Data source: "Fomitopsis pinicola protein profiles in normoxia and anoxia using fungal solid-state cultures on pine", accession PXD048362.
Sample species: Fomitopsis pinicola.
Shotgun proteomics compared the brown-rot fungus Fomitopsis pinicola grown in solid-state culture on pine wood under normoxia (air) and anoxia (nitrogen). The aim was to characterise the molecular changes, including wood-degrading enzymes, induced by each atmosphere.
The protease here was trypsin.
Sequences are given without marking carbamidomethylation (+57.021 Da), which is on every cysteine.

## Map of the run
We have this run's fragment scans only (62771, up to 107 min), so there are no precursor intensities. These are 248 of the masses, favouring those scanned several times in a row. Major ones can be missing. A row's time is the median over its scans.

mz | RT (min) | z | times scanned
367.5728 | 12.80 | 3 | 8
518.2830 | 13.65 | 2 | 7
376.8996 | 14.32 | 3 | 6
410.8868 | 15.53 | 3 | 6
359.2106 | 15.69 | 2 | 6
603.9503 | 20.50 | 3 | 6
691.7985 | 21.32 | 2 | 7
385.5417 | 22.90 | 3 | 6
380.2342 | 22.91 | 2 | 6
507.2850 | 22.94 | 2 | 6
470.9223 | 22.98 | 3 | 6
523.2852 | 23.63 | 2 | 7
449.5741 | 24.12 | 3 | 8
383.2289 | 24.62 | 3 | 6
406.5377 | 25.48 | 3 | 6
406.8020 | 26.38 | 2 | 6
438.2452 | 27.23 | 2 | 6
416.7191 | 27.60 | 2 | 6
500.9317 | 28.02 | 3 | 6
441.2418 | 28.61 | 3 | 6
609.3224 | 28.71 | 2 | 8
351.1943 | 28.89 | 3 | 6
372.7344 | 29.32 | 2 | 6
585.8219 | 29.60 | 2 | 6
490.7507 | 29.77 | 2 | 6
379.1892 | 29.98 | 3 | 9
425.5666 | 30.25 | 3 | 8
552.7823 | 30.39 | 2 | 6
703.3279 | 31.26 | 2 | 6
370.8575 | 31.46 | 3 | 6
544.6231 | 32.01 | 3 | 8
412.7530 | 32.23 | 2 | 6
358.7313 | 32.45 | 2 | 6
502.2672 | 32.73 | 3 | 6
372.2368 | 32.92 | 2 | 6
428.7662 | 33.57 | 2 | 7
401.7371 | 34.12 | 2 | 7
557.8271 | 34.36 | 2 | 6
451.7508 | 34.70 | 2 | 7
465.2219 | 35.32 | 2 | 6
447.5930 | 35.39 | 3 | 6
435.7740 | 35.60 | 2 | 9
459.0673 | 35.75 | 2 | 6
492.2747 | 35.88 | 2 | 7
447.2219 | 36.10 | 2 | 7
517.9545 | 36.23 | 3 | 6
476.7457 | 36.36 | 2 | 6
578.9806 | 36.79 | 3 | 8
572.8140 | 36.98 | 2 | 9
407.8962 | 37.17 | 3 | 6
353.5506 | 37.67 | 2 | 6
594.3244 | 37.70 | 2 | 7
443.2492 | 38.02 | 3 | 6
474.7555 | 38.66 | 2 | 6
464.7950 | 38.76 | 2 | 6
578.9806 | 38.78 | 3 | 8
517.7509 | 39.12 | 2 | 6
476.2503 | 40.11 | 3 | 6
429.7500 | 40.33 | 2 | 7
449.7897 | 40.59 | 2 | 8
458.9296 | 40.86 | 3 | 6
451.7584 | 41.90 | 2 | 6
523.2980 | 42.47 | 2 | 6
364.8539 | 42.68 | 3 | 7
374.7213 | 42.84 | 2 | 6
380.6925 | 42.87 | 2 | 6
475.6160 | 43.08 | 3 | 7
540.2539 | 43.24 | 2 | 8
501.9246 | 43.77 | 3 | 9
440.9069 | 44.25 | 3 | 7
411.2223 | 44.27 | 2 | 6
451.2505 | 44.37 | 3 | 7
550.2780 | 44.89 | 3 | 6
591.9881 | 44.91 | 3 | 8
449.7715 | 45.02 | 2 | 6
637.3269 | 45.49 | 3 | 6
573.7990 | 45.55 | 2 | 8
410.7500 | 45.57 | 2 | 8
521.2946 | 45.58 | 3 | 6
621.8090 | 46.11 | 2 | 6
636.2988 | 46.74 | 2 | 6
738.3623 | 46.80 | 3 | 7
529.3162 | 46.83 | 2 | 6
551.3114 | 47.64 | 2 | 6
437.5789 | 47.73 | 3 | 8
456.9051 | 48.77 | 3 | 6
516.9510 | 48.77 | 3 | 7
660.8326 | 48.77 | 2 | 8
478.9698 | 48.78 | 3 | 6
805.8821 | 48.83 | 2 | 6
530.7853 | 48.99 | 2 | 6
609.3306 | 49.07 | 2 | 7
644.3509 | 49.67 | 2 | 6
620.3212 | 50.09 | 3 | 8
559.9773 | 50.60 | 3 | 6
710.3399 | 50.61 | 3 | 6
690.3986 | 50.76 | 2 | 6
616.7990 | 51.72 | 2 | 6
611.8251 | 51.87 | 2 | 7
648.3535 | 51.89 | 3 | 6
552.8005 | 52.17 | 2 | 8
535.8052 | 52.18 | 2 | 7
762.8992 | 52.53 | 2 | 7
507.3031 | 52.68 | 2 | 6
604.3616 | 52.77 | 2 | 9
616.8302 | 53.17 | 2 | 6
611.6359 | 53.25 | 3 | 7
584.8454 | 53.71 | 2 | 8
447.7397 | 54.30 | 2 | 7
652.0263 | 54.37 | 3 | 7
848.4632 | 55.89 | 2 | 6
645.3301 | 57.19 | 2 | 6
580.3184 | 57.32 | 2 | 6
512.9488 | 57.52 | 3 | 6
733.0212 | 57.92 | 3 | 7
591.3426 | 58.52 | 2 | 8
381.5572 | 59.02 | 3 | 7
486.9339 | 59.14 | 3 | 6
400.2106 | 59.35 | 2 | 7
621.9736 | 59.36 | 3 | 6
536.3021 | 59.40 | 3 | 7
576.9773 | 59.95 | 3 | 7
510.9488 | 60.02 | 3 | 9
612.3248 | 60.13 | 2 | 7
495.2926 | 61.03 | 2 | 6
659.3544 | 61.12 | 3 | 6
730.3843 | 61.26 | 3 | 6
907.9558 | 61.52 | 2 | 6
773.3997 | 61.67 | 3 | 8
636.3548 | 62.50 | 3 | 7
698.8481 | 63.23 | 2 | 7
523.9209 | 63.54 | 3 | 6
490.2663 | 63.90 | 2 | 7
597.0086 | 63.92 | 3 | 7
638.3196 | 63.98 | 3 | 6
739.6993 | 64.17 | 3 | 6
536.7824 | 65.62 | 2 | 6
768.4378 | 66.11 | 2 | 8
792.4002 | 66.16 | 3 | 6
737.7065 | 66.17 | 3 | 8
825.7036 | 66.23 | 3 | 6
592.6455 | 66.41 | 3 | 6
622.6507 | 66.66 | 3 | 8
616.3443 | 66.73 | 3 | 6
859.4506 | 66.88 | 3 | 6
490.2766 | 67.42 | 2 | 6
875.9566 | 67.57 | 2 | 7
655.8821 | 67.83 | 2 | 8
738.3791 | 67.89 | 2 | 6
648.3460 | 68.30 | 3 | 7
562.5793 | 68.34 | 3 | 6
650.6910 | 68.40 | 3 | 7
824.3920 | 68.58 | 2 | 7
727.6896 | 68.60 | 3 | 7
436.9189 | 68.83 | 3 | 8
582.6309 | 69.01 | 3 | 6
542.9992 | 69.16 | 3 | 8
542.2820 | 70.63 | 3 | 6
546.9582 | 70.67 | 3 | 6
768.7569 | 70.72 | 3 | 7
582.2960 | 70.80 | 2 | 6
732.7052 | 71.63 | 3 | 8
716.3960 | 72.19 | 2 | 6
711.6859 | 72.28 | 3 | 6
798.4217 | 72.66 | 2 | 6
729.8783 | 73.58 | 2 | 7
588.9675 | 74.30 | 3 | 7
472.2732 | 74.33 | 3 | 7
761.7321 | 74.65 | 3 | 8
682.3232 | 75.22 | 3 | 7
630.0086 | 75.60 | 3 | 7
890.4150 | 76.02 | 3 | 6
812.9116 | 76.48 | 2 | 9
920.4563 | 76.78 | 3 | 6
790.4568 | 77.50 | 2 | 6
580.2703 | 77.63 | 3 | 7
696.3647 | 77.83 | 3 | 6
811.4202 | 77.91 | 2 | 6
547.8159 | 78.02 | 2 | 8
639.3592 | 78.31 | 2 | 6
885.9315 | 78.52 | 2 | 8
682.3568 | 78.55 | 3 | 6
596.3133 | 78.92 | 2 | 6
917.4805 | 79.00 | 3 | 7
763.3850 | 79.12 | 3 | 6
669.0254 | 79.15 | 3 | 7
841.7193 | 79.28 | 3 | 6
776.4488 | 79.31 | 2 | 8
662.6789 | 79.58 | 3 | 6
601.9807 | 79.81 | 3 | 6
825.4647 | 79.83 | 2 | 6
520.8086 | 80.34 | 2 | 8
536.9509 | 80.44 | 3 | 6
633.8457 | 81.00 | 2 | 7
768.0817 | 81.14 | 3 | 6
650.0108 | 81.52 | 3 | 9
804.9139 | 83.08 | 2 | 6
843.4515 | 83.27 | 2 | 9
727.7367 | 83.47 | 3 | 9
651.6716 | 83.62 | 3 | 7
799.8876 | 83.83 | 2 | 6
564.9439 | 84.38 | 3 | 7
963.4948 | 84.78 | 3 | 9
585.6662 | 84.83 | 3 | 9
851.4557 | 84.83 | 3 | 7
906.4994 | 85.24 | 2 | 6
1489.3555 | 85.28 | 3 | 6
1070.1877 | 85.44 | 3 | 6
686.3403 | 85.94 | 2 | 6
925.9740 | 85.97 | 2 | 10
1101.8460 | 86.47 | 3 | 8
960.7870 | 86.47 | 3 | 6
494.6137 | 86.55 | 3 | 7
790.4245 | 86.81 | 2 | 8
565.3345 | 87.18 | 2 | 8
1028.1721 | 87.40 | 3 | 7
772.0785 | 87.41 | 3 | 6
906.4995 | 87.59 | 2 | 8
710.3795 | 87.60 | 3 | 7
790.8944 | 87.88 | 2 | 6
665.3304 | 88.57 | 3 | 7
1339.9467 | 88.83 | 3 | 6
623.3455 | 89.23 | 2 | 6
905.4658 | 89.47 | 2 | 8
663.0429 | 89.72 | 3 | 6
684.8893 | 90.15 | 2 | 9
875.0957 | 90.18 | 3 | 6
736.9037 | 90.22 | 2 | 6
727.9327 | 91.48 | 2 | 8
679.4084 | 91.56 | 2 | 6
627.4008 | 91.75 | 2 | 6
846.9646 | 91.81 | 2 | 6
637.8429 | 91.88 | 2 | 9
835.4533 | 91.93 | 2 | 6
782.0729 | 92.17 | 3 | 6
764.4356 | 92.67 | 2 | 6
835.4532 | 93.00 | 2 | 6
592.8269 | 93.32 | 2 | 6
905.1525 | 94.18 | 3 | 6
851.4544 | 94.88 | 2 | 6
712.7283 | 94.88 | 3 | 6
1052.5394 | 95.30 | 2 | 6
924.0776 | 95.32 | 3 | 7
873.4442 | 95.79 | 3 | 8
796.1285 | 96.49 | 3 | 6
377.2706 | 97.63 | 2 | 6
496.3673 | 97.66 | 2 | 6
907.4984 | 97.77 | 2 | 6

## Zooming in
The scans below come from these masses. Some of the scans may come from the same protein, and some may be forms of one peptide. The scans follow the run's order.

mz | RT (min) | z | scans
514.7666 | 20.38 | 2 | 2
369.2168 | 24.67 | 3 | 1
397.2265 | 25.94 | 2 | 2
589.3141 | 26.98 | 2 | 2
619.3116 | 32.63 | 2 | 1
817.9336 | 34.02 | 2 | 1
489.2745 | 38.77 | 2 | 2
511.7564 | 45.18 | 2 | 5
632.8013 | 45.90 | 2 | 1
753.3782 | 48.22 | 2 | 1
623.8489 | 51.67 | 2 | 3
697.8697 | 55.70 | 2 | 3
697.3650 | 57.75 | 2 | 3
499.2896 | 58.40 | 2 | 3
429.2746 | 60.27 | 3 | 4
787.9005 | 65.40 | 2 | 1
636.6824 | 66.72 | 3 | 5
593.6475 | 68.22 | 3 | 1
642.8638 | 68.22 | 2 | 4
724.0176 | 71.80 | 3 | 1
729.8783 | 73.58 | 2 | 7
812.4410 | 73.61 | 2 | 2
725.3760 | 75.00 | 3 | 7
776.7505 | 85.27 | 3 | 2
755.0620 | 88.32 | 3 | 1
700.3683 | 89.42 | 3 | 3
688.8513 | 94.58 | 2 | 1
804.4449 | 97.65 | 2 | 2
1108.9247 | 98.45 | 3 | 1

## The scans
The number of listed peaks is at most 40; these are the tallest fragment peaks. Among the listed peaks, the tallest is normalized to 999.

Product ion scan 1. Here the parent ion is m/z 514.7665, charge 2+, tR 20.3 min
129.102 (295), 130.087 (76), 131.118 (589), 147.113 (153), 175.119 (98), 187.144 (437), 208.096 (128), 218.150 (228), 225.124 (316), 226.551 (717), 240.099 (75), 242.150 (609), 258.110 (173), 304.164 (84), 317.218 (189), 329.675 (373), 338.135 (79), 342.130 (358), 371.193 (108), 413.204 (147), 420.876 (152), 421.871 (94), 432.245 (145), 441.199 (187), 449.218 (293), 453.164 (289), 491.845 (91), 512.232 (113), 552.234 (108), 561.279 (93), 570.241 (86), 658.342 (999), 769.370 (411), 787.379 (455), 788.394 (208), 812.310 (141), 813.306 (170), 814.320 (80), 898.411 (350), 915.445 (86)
Interpretation: IQEPEDVAK
Confidence: 0.99
Matched peaks: {"129.10": "y1-H2O", "130.09": "y1-NH3", "147.11": "y1", "218.15": "y2", "225.12": "b2-NH3", "240.10": "int QE-H2O", "242.15": "b2", "258.11": "int QE", "317.22": "y3", "329.68": "y6²⁺", "342.13": "int PED", "371.19": "b3", "432.25": "y4", "441.20": "int PEDV", "449.22": "y8-H2O²⁺", "512.23": "int PEDVA", "658.34": "y6", "769.37": "y7-H2O", "787.38": "y7", "898.41": "y8-NH3", "915.45": "y8"}

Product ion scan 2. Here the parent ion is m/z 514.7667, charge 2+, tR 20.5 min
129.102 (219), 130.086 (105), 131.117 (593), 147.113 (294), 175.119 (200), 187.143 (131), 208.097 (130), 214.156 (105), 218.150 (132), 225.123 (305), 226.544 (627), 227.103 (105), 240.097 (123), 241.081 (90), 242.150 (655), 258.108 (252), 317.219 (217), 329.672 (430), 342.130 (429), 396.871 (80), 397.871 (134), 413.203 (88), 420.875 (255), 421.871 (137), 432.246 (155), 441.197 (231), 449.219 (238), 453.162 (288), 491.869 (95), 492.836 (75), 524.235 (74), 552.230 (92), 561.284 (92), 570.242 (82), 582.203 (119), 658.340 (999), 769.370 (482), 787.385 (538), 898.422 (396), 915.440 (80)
Same precursor as scan 1 and at about the same time. Shared peaks include that scan's y1, y2, y3, y4, y6, y6²⁺, y7 and y8.
Interpretation: IQEPEDVAK
Confidence: 0.99
Matched peaks: {"129.10": "y1-H2O", "130.09": "y1-NH3", "147.11": "y1", "214.16": "a2", "218.15": "y2", "225.12": "b2-NH3", "227.10": "int EP", "240.10": "int QE-H2O", "242.15": "b2", "258.11": "int QE", "317.22": "y3", "329.67": "y6²⁺", "342.13": "int PED", "432.25": "y4", "441.20": "int PEDV", "449.22": "y8-H2O²⁺", "561.28": "y5", "658.34": "y6", "769.37": "y7-H2O", "787.39": "y7", "898.42": "y8-NH3", "915.44": "y8"}

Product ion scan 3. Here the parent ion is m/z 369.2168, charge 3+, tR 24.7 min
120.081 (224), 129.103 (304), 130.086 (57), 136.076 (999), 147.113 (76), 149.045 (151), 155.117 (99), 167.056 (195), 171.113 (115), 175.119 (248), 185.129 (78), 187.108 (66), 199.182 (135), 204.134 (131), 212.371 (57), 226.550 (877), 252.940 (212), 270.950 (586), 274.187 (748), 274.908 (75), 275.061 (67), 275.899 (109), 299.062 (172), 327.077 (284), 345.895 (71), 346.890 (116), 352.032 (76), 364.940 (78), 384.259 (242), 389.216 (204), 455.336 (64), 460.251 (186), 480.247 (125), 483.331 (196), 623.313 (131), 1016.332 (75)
Interpretation: KAIAVYADVR
Confidence: 0.99
Matched peaks: {"136.08": "imm(Y)", "175.12": "y1", "274.19": "y2", "384.26": "b4", "389.22": "y3", "455.34": "a5", "460.25": "y4", "483.33": "b5", "623.31": "y5"}

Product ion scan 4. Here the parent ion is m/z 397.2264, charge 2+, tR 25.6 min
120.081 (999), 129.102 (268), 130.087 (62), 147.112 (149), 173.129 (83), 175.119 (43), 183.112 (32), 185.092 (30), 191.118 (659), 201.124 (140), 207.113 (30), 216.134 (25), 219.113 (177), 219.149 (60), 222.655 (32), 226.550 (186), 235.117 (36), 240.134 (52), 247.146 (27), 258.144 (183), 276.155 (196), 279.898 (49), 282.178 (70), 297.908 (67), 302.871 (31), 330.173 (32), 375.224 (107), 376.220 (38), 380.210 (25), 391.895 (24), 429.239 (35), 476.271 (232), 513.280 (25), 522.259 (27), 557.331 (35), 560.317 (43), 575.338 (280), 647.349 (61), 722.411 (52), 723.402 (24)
Interpretation: AFVTVEK
Confidence: 0.99
Matched peaks: {"120.08": "imm(F)", "129.10": "y1-H2O", "130.09": "y1-NH3", "147.11": "y1", "173.13": "int VT-CO", "183.11": "int VT-H2O", "191.12": "a2", "201.12": "int VT", "219.11": "b2", "219.15": "int FV-CO", "247.15": "int FV", "258.14": "y2-H2O", "276.16": "y2", "375.22": "y3", "476.27": "y4", "557.33": "y5-H2O", "575.34": "y5", "647.35": "b6", "722.41": "y6"}

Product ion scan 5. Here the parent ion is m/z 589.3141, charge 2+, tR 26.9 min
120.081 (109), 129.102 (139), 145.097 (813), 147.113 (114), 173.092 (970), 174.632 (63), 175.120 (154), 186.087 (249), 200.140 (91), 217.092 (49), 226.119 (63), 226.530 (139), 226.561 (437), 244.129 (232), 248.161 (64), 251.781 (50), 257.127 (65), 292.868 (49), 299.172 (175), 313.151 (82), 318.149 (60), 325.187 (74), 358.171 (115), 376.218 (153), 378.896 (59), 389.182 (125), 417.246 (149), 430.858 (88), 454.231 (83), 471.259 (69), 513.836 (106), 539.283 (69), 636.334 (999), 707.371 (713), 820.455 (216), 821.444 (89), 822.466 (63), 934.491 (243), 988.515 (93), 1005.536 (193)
Interpretation: TAANLAPYGATK
Confidence: 0.99
Matched peaks: {"129.10": "y1-H2O", "145.10": "a2", "147.11": "y1", "173.09": "b2", "186.09": "int AN", "226.12": "b3-H2O", "244.13": "b3", "248.16": "y2", "257.13": "int AAN", "299.17": "int ANL", "358.17": "b4", "376.22": "y4", "389.18": "int APYG", "454.23": "b5-NH3", "471.26": "b5", "539.28": "y5", "636.33": "y6", "707.37": "y7", "820.46": "y8", "934.49": "y9", "988.52": "y10-NH3", "1005.54": "y10"}

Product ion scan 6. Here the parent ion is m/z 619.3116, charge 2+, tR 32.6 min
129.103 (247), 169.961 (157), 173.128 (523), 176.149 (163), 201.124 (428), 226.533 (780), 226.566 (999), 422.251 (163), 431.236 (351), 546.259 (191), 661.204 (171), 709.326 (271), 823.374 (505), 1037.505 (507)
Interpretation: TVTLNYDAQGR
Confidence: 0.99
Matched peaks: {"173.13": "a2", "201.12": "b2", "431.24": "y4", "546.26": "y5", "709.33": "y6", "823.37": "y7", "1037.51": "y9"}

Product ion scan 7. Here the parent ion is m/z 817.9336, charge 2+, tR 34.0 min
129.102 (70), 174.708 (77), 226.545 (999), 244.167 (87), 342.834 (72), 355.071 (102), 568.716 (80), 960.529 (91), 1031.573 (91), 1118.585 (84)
Interpretation: LGSSTASATSTTLAAAPK
Confidence: 0.60
Matched peaks: {"129.10": "y1-H2O", "244.17": "y2", "960.53": "y10", "1031.57": "y11", "1118.59": "y12"}

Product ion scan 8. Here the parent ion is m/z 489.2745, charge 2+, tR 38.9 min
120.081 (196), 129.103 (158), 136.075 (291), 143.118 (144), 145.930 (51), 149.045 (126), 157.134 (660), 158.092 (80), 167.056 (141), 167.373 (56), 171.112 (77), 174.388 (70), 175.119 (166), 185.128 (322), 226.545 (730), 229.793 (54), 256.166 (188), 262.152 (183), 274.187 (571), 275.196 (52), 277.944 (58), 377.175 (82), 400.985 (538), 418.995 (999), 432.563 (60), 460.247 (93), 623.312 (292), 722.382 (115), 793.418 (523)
Relative to scan 3, this peptide measures about 128.09 Da lighter. Shared peaks include scan 3's y1, y2, y4 and y5. Moved by the same mass: scan 3's b4 to 256.17 (b3 here).
Interpretation: AIAVYADVR
Confidence: 0.99
Matched peaks: {"136.08": "imm(Y)", "143.12": "int AV-CO", "157.13": "a2", "158.09": "y1-NH3", "171.11": "int AV", "175.12": "y1", "185.13": "b2", "256.17": "b3", "274.19": "y2", "460.25": "y4", "623.31": "y5", "722.38": "y6", "793.42": "y7"}

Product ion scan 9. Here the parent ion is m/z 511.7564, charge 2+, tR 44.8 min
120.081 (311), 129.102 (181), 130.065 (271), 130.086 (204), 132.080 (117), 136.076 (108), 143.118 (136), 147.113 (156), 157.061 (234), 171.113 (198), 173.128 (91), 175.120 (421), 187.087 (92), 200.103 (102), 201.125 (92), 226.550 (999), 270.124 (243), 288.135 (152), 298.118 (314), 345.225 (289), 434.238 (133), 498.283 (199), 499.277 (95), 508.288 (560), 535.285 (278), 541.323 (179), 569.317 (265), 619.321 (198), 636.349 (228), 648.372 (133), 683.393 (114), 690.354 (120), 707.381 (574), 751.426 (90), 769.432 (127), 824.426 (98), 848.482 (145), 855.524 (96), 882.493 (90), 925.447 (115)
Interpretation: EWAQYGIR
Confidence: 0.99
Matched peaks: {"136.08": "imm(Y)", "175.12": "y1", "288.14": "a2", "298.12": "b2-H2O", "345.23": "y3", "508.29": "y4", "619.32": "y5-NH3", "636.35": "y5", "690.35": "y6-NH3", "707.38": "y6"}
Looks chimeric with: RVNQAISLLTTGTR (3+, m/z 510.63): y4 434.24, y5 535.29, b5 569.32, y6 648.37, b7 769.43, y8 848.48

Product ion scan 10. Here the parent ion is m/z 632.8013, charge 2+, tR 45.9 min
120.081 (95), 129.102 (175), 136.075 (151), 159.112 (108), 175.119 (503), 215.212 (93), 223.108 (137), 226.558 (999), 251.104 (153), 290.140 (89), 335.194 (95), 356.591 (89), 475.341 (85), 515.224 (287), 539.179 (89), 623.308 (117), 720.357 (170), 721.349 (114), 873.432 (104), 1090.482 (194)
Interpretation: unknown

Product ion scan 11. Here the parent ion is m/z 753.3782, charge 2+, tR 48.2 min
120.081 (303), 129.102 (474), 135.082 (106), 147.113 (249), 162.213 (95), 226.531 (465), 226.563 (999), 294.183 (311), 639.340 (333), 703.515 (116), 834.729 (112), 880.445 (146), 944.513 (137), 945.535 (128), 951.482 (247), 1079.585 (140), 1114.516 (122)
Interpretation: (ac)-ADPTKAETEQVFK
Confidence: 0.99
Matched peaks: {"120.08": "imm(F)", "129.10": "y1-H2O", "147.11": "y1", "294.18": "y2", "639.34": "y11²⁺", "880.45": "y7", "951.48": "y8", "1079.59": "y9"}

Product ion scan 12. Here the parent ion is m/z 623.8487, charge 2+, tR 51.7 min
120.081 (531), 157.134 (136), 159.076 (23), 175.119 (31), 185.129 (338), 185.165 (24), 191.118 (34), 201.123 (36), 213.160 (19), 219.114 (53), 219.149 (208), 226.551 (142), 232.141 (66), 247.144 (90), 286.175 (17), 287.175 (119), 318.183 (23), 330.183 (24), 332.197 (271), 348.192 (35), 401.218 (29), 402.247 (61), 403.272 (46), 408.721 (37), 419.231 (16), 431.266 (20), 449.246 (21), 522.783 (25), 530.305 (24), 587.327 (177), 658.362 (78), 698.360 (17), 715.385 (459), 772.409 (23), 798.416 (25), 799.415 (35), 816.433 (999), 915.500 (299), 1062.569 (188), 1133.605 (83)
Interpretation: IAFVTGAGQGIGR
Confidence: 0.99
Matched peaks: {"120.08": "imm(F)", "157.13": "a2", "159.08": "int TG", "175.12": "y1", "185.13": "b2", "191.12": "int AF-CO", "201.12": "int VT", "219.11": "int AF", "219.15": "int FV-CO", "232.14": "y2", "247.14": "int FV", "318.18": "int AFV", "330.18": "int FVT-H2O", "332.20": "b3", "348.19": "int FVT", "402.25": "y4", "403.27": "a4", "408.72": "y9²⁺", "419.23": "int AFVT", "431.27": "b4", "449.25": "y10-H2O²⁺", "522.78": "y11-H2O²⁺", "530.31": "y5", "587.33": "y6", "658.36": "y7", "698.36": "y8-NH3", "715.39": "y8", "798.42": "y9-H2O", "816.43": "y9", "915.50": "y10", "1062.57": "y11", "1133.61": "y12"}

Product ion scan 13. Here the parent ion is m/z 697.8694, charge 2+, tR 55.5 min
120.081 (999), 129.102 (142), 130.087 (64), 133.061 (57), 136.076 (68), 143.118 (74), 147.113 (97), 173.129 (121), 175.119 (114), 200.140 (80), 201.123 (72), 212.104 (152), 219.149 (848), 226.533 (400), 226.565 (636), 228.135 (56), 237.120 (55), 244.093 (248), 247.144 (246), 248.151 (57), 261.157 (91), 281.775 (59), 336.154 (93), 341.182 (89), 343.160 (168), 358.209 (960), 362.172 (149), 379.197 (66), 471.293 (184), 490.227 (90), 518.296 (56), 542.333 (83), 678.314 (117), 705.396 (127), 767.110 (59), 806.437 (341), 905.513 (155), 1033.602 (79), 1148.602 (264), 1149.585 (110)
Interpretation: FVDQVTYALPNK
Confidence: 0.99
Matched peaks: {"120.08": "imm(F)", "129.10": "y1-H2O", "130.09": "y1-NH3", "136.08": "imm(Y)", "147.11": "y1", "173.13": "int VT-CO", "200.14": "int QV-CO", "201.12": "int VT", "212.10": "int PN", "219.15": "a2", "228.14": "int QV", "244.09": "int DQ", "247.14": "b2", "261.16": "y2", "336.15": "int TYA", "341.18": "y3-NH3", "343.16": "int VDQ", "358.21": "y3", "362.17": "b3", "471.29": "y4", "490.23": "b4", "542.33": "y5", "705.40": "y6", "806.44": "y7", "905.51": "y8", "1148.60": "y10"}

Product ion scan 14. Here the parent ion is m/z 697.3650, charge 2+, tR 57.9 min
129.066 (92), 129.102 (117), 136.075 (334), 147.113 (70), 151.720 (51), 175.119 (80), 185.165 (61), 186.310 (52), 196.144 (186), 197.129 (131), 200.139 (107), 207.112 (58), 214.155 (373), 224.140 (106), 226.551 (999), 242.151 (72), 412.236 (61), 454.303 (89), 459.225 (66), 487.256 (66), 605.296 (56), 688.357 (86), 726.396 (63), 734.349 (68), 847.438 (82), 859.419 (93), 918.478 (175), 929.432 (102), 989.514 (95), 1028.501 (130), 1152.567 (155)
Interpretation: QIYAAIEETVEK
Confidence: 0.99
Matched peaks: {"129.10": "y1-H2O", "136.08": "imm(Y)", "147.11": "y1", "214.16": "a2", "224.14": "b2-H2O", "242.15": "b2", "459.23": "b4-NH3", "688.36": "prec-H2O²⁺", "734.35": "y6", "847.44": "y7", "918.48": "y8", "989.51": "y9", "1152.57": "y10"}

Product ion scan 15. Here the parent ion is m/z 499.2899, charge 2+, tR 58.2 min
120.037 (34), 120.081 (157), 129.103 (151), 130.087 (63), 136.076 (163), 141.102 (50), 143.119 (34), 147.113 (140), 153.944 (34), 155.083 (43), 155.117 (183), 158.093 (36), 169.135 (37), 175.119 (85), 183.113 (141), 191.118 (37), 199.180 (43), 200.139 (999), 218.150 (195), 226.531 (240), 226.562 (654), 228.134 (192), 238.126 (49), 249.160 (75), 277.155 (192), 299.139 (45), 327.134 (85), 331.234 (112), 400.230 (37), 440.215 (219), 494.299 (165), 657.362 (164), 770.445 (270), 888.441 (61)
Interpretation: NIIYYLAK
Confidence: 0.99
Matched peaks: {"129.10": "y1-H2O", "130.09": "y1-NH3", "136.08": "imm(Y)", "147.11": "y1", "200.14": "a2", "218.15": "y2", "228.13": "b2", "249.16": "int IY-CO", "277.16": "int IY", "299.14": "int YY-CO", "327.13": "int YY", "331.23": "y3", "440.22": "int IYY", "494.30": "y4", "657.36": "y5", "770.45": "y6"}

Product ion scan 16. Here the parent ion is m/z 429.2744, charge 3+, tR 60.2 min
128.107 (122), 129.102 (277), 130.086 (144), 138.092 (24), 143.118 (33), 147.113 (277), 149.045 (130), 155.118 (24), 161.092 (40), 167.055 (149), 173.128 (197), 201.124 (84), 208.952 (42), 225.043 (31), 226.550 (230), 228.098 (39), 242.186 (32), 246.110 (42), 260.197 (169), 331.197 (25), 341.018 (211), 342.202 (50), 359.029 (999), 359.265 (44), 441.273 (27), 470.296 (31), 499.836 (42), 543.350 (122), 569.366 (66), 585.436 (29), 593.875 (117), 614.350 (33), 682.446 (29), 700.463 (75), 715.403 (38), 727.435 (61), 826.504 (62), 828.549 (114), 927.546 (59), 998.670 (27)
Interpretation: VTSGIKDLLVLK
Confidence: 0.99
Matched peaks: {"129.10": "y1-H2O", "130.09": "y1-NH3", "147.11": "y1", "173.13": "a2", "201.12": "b2", "228.10": "int TSG-H2O", "242.19": "y2-H2O", "246.11": "int TSG", "260.20": "y2", "342.20": "int DLL", "359.27": "y3", "441.27": "int DLLV", "470.30": "int IKDL", "499.84": "y9²⁺", "543.35": "y10²⁺", "585.44": "y5", "593.88": "y11²⁺", "682.45": "y6-H2O", "700.46": "y6", "828.55": "y7", "927.55": "b9", "998.67": "y9"}

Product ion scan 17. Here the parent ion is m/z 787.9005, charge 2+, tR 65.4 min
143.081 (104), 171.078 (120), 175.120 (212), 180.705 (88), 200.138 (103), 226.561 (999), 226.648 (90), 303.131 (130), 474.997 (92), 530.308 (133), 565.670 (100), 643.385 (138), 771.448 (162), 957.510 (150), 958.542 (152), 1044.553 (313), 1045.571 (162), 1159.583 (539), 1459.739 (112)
Interpretation: STNLDSWQLNQLR
Confidence: 0.99
Matched peaks: {"171.08": "b2-H2O", "175.12": "y1", "303.13": "b3", "530.31": "y4", "643.39": "y5", "771.45": "y6", "957.51": "y7", "1044.55": "y8", "1159.58": "y9"}

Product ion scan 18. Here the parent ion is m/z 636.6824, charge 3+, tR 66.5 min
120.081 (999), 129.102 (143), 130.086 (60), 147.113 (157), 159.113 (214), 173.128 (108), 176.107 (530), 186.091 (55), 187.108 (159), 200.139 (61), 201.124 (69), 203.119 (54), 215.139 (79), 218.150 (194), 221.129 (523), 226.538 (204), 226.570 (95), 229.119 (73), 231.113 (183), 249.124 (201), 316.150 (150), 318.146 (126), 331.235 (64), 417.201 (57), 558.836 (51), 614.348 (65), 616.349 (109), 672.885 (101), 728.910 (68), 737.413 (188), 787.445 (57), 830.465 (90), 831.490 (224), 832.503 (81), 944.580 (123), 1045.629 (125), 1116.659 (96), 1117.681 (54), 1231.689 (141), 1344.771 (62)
Interpretation: FTSVEIDATLGKDSIIAK
Confidence: 0.99
Matched peaks: {"120.08": "imm(F)", "129.10": "y1-H2O", "130.09": "y1-NH3", "147.11": "y1", "159.11": "int SV-CO", "187.11": "int SV", "200.14": "y2-H2O", "201.12": "y2-NH3", "215.14": "int TL", "218.15": "y2", "221.13": "a2", "229.12": "int VE", "231.11": "b2-H2O", "249.12": "b2", "316.15": "int SVE", "318.15": "b3-H2O", "331.24": "y3", "417.20": "int TSVE", "558.84": "y11²⁺", "616.35": "y12²⁺", "672.89": "y13²⁺", "737.41": "y14²⁺", "830.47": "y16²⁺", "831.49": "y8", "944.58": "y9", "1045.63": "y10", "1116.66": "y11", "1231.69": "y12", "1344.77": "y13"}

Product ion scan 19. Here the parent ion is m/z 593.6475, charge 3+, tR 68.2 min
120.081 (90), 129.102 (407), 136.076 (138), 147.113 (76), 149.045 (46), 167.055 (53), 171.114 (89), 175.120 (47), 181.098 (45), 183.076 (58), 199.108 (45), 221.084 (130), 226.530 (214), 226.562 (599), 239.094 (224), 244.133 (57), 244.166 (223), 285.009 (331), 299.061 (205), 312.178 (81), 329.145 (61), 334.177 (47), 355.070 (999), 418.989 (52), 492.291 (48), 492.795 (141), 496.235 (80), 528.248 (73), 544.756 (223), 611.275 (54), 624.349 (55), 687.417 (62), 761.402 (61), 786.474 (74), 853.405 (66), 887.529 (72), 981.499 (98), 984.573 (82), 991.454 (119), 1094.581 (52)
Interpretation: EKVNDVIKEIESYGR
Confidence: 0.90
Matched peaks: {"136.08": "imm(Y)", "175.12": "y1", "334.18": "b6-H2O²⁺", "611.28": "y5", "761.40": "y13²⁺", "853.41": "y7", "981.50": "y8", "1094.58": "y9"}

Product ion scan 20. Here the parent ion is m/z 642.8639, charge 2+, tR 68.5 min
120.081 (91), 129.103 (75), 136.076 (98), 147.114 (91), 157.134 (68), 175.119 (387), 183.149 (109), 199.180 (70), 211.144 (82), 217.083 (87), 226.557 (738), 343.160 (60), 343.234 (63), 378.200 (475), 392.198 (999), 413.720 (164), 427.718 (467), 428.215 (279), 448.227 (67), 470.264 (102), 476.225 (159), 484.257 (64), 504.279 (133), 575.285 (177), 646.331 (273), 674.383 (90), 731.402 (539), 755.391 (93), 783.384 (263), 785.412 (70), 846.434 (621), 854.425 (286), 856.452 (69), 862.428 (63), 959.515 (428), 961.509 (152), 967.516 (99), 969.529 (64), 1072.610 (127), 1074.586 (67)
Interpretation: IPIVNEFEPVK
Confidence: 0.90
Matched peaks: {"120.08": "imm(F)", "129.10": "y1-H2O", "147.11": "y1", "183.15": "a2", "211.14": "b2", "343.23": "y3", "862.43": "y7", "961.51": "y8", "1074.59": "y9"}

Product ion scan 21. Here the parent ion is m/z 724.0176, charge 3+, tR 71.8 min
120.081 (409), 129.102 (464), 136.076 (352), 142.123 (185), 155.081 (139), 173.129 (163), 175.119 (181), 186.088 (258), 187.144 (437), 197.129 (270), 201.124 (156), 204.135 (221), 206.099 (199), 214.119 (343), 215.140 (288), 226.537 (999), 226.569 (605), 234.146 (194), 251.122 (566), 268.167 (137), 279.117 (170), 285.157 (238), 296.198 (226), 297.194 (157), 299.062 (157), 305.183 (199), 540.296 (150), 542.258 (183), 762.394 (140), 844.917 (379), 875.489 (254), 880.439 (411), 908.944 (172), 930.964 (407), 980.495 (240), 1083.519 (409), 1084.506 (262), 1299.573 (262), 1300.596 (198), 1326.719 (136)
Interpretation: VNAYGPGIVDTPMWEHIDR
Confidence: 0.90
Matched peaks: {"136.08": "imm(Y)", "175.12": "y1", "214.12": "b2", "285.16": "b3", "540.30": "y4", "542.26": "y8²⁺", "1083.52": "y8", "1299.57": "y10"}

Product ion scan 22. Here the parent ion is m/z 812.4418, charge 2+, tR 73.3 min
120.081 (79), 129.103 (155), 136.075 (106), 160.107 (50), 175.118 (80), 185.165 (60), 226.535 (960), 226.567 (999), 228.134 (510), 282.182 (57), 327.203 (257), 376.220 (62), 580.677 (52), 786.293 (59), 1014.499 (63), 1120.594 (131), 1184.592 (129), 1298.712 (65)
Interpretation: LNVLGLM(ox)NTYIASAK
Confidence: 0.90
Matched peaks: {"129.10": "y1-H2O", "136.08": "imm(Y)", "228.13": "b2", "327.20": "b3", "376.22": "y4", "1014.50": "y9", "1120.59": "y11-CH4SO", "1184.59": "y11"}

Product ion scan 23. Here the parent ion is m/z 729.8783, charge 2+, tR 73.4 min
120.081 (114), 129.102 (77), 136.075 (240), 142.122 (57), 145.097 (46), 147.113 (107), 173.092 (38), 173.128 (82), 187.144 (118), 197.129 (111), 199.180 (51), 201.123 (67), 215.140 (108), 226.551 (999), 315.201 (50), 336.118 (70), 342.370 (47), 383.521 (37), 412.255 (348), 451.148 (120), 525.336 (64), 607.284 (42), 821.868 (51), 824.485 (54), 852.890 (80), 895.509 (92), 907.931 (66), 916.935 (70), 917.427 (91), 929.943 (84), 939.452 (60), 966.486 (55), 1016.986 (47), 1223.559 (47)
Interpretation: DGYDIAIADIPPAK
Confidence: 0.99
Matched peaks: {"129.10": "y1-H2O", "136.08": "imm(Y)", "147.11": "y1", "201.12": "y2-NH3", "315.20": "y3", "336.12": "b3", "412.26": "y4", "451.15": "b4", "525.34": "y5", "824.49": "y8", "895.51": "y9"}

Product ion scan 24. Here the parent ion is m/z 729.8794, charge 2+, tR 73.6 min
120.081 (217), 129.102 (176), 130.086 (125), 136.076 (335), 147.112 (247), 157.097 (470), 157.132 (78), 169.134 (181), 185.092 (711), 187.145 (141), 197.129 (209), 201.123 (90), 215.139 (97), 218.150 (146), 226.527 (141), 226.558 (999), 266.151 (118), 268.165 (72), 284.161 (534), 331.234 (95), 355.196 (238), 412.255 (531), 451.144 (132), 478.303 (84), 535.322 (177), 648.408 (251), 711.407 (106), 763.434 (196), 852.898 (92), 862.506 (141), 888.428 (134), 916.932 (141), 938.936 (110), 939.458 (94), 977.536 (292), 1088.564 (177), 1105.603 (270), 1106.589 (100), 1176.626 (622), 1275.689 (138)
The same precursor as scan 23 and at about the same time. Shared peaks include that scan's b4, y1 and y4.
Interpretation: DGYDIAIADIPPAK
Confidence: 0.90
Matched peaks: {"129.10": "y1-H2O", "130.09": "y1-NH3", "136.08": "imm(Y)", "147.11": "y1", "201.12": "y2-NH3", "218.15": "y2", "412.26": "y4", "451.14": "b4", "711.41": "y7", "1106.59": "y11-NH3"}
Looks chimeric with: SPVAQDVDLGFLAK (2+, m/z 730.39): b2 185.09, b3 284.16, y3 331.23, b4 355.20, y4 478.30, y5 535.32, y6 648.41, y7 763.43, y8 862.51, y11 1176.63, y12 1275.69

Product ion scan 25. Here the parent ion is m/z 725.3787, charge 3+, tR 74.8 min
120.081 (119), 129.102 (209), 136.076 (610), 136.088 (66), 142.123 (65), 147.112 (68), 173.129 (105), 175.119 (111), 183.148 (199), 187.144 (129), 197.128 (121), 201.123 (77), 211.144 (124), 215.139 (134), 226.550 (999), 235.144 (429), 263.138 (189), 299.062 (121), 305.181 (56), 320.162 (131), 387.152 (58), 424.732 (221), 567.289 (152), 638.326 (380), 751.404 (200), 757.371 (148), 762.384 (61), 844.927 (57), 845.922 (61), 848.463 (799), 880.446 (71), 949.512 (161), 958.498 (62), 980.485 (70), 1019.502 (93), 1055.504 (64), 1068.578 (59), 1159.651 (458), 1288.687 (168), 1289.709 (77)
Interpretation: no peptide assigned

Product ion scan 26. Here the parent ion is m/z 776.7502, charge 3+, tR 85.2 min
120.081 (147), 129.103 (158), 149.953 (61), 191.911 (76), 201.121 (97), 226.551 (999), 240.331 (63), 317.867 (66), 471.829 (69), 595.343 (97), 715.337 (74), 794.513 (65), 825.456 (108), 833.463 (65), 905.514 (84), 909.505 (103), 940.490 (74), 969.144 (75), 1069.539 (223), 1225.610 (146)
Interpretation: KITLETFALDESASVQATLYK
Confidence: 0.60
Matched peaks: {"120.08": "imm(F)", "129.10": "y1-H2O", "595.34": "y5", "833.46": "b7", "909.51": "y8"}

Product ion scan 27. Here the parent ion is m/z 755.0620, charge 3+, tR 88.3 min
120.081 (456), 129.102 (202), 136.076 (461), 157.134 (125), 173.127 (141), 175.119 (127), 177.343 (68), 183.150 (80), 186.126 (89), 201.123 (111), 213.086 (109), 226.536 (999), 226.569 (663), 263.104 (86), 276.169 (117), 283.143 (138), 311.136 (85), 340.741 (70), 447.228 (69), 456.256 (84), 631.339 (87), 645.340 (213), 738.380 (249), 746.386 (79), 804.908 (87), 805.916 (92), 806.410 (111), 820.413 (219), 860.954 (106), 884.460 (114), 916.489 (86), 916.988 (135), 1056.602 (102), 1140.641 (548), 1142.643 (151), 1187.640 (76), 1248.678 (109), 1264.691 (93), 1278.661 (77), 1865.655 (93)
Interpretation: no peptide assigned

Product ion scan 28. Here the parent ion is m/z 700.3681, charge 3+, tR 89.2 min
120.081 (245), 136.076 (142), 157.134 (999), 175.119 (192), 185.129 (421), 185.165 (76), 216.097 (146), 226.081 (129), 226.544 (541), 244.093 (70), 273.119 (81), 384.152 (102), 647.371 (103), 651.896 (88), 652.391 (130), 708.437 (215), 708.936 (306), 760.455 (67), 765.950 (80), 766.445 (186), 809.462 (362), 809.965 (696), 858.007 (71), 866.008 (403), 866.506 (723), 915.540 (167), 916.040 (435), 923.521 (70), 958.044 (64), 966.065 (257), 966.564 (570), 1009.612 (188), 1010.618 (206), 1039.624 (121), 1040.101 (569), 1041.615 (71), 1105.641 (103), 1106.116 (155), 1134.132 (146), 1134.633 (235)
Interpretation: LVSFLASEEAEYITGQTIK
Confidence: 0.60
Matched peaks: {"120.08": "imm(F)", "136.08": "imm(Y)", "185.17": "a2", "647.37": "y6", "760.46": "y7", "923.52": "y8"}

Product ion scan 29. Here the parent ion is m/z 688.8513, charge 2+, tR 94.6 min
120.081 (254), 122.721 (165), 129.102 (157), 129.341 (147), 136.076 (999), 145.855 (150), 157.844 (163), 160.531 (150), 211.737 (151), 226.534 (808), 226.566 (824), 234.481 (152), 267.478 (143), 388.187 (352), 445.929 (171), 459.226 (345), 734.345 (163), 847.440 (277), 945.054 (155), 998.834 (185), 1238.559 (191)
Interpretation: (pyro)-QIYAAIEETVEK
Confidence: 0.90
Matched peaks: {"129.10": "y1-H2O", "136.08": "imm(Y)", "388.19": "b3", "459.23": "b4", "734.35": "y6", "847.44": "y7"}

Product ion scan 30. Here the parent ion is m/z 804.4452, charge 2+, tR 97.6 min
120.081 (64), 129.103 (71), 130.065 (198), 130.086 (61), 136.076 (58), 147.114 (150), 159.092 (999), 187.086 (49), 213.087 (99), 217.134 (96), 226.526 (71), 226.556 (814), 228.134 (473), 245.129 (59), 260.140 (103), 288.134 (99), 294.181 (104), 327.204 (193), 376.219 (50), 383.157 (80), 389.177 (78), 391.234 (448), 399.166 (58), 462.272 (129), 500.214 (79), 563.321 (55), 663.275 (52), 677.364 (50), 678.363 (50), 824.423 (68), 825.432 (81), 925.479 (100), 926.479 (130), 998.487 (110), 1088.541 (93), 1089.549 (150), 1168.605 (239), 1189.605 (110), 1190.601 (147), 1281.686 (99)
Against scan 22, this peptide measures about 15.99 Da lighter. Recurring here: that scan's b2, b3 and y4. Moved by the same mass: scan 22's y9 to 998.49, y11 to 1168.61.
Interpretation: LNVLGLMNTYIASAK
Confidence: 0.90
Matched peaks: {"129.10": "y1-H2O", "130.09": "y1-NH3", "136.08": "imm(Y)", "147.11": "y1", "228.13": "b2", "327.20": "b3", "376.22": "y4", "998.49": "y9", "1168.61": "y11", "1281.69": "y12"}

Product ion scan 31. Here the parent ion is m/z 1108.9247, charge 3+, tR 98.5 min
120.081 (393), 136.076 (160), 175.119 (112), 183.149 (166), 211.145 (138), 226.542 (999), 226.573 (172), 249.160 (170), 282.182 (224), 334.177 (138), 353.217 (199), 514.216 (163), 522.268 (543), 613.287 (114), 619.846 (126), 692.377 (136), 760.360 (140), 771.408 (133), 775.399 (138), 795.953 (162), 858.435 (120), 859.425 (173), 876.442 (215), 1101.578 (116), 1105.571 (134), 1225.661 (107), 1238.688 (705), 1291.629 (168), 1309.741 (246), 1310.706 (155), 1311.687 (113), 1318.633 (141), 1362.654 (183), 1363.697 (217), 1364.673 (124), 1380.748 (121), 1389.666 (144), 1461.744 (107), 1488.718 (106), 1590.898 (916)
Interpretation: YIGIDNVTPSEAEVFVPLAAPSGLISATISRH
Confidence: 0.90
Matched peaks: {"120.08": "imm(F)", "136.08": "imm(Y)", "183.15": "int PL-CO", "211.15": "int PL", "249.16": "a2", "282.18": "int PLA", "334.18": "b3", "353.22": "int PLAA", "514.22": "int PSEAE", "613.29": "int PSEAEV", "619.85": "y12²⁺", "771.41": "y7", "775.40": "b7", "795.95": "y16²⁺", "858.44": "b8-H2O", "859.43": "b8-NH3", "876.44": "b8", "1238.69": "y12", "1309.74": "y13", "1380.75": "y14", "1389.67": "b13", "1488.72": "b14", "1590.90": "y16"}

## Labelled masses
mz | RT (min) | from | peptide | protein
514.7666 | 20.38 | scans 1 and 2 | IQEPEDVAK | NAD-binding protein (S8FWU7)
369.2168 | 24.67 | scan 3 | KAIAVYADVR | NAD-binding protein (S8FWU7)
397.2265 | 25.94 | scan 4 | AFVTVEK | Uricase (S8EVI9)
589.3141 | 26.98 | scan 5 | TAANLAPYGATK | NAD-binding protein (S8FWU7)
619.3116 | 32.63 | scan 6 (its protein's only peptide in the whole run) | TVTLNYDAQGR | RRM domain-containing protein (S8FL32) (rests on one peptide)
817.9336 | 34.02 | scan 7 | LGSSTASATSTTLAAAPK (uncertain) | Arf-GAP domain-containing protein (S8F123), if the peptide is right
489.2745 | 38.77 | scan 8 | AIAVYADVR | NAD-binding protein (S8FWU7)
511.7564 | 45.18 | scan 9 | EWAQYGIR | NAD-binding protein (S8FWU7)
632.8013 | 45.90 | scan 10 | unknown | -
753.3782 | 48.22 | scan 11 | (ac)-ADPTKAETEQVFK | Arf-GAP domain-containing protein (S8F123)
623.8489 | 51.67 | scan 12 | IAFVTGAGQGIGR | NAD-binding protein (S8FWU7)
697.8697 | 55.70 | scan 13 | FVDQVTYALPNK | Uricase (S8EVI9)
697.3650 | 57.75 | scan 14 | QIYAAIEETVEK | NAD-binding protein (S8FWU7)
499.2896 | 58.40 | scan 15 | NIIYYLAK | Uricase (S8EVI9)
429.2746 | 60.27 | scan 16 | VTSGIKDLLVLK | Uricase (S8EVI9)
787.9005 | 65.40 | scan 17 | STNLDSWQLNQLR | Arf-GAP domain-containing protein (S8F123)
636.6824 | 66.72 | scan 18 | FTSVEIDATLGKDSIIAK | Uricase (S8EVI9)
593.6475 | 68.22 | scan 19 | EKVNDVIKEIESYGR | NAD-binding protein (S8FWU7)
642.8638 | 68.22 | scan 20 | IPIVNEFEPVK | Uricase (S8EVI9)
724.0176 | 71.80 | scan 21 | VNAYGPGIVDTPMWEHIDR | NAD-binding protein (S8FWU7)
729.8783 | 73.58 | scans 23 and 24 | DGYDIAIADIPPAK | NAD-binding protein (S8FWU7)
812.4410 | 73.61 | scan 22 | LNVLGLM(ox)NTYIASAK | NAD-binding protein (S8FWU7)
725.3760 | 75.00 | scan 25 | unknown | -
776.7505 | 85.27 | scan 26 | KITLETFALDESASVQATLYK (uncertain) | Uricase (S8EVI9), if the peptide is right
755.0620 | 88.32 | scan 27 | unknown | -
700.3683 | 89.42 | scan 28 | LVSFLASEEAEYITGQTIK (uncertain) | NAD-binding protein (S8FWU7), if the peptide is right
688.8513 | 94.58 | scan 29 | (pyro)-QIYAAIEETVEK | NAD-binding protein (S8FWU7)
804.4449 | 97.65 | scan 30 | LNVLGLMNTYIASAK | NAD-binding protein (S8FWU7)
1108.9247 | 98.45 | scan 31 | YIGIDNVTPSEAEVFVPLAAPSGLISATISRH | Uricase (S8EVI9)

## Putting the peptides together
- Scans 1, 2, 3, 5, 8, 9, 12, 14, 19, 21, 22, 23, 24, 29 and 30: 11 peptides of NAD-binding protein (FOMPIDRAFT_158592, S8FWU7, Fomitopsis schrenkii). These scans cover residues 15-27, 36-74, 78-89, 123-137, 159-170, 183-209 and 236-244 of its 270 residues. Scan 28 may belong here too.
- Scans 4, 13, 15, 16, 18, 20 and 31: 7 peptides of Uricase (FOMPIDRAFT_1026455, S8EVI9, Fomitopsis schrenkii). These scans cover residues 65-72, 101-107, 113-123, 138-167, 273-284 and 293-324 of its 324 residues. Scan 26 may belong here too.
- Scans 11 and 17: 2 peptides of Arf-GAP domain-containing protein (FOMPIDRAFT_1025735, S8F123, Fomitopsis schrenkii). These scans cover residues 2-14 and 64-76 of its 478 residues. Scan 7 may belong here too.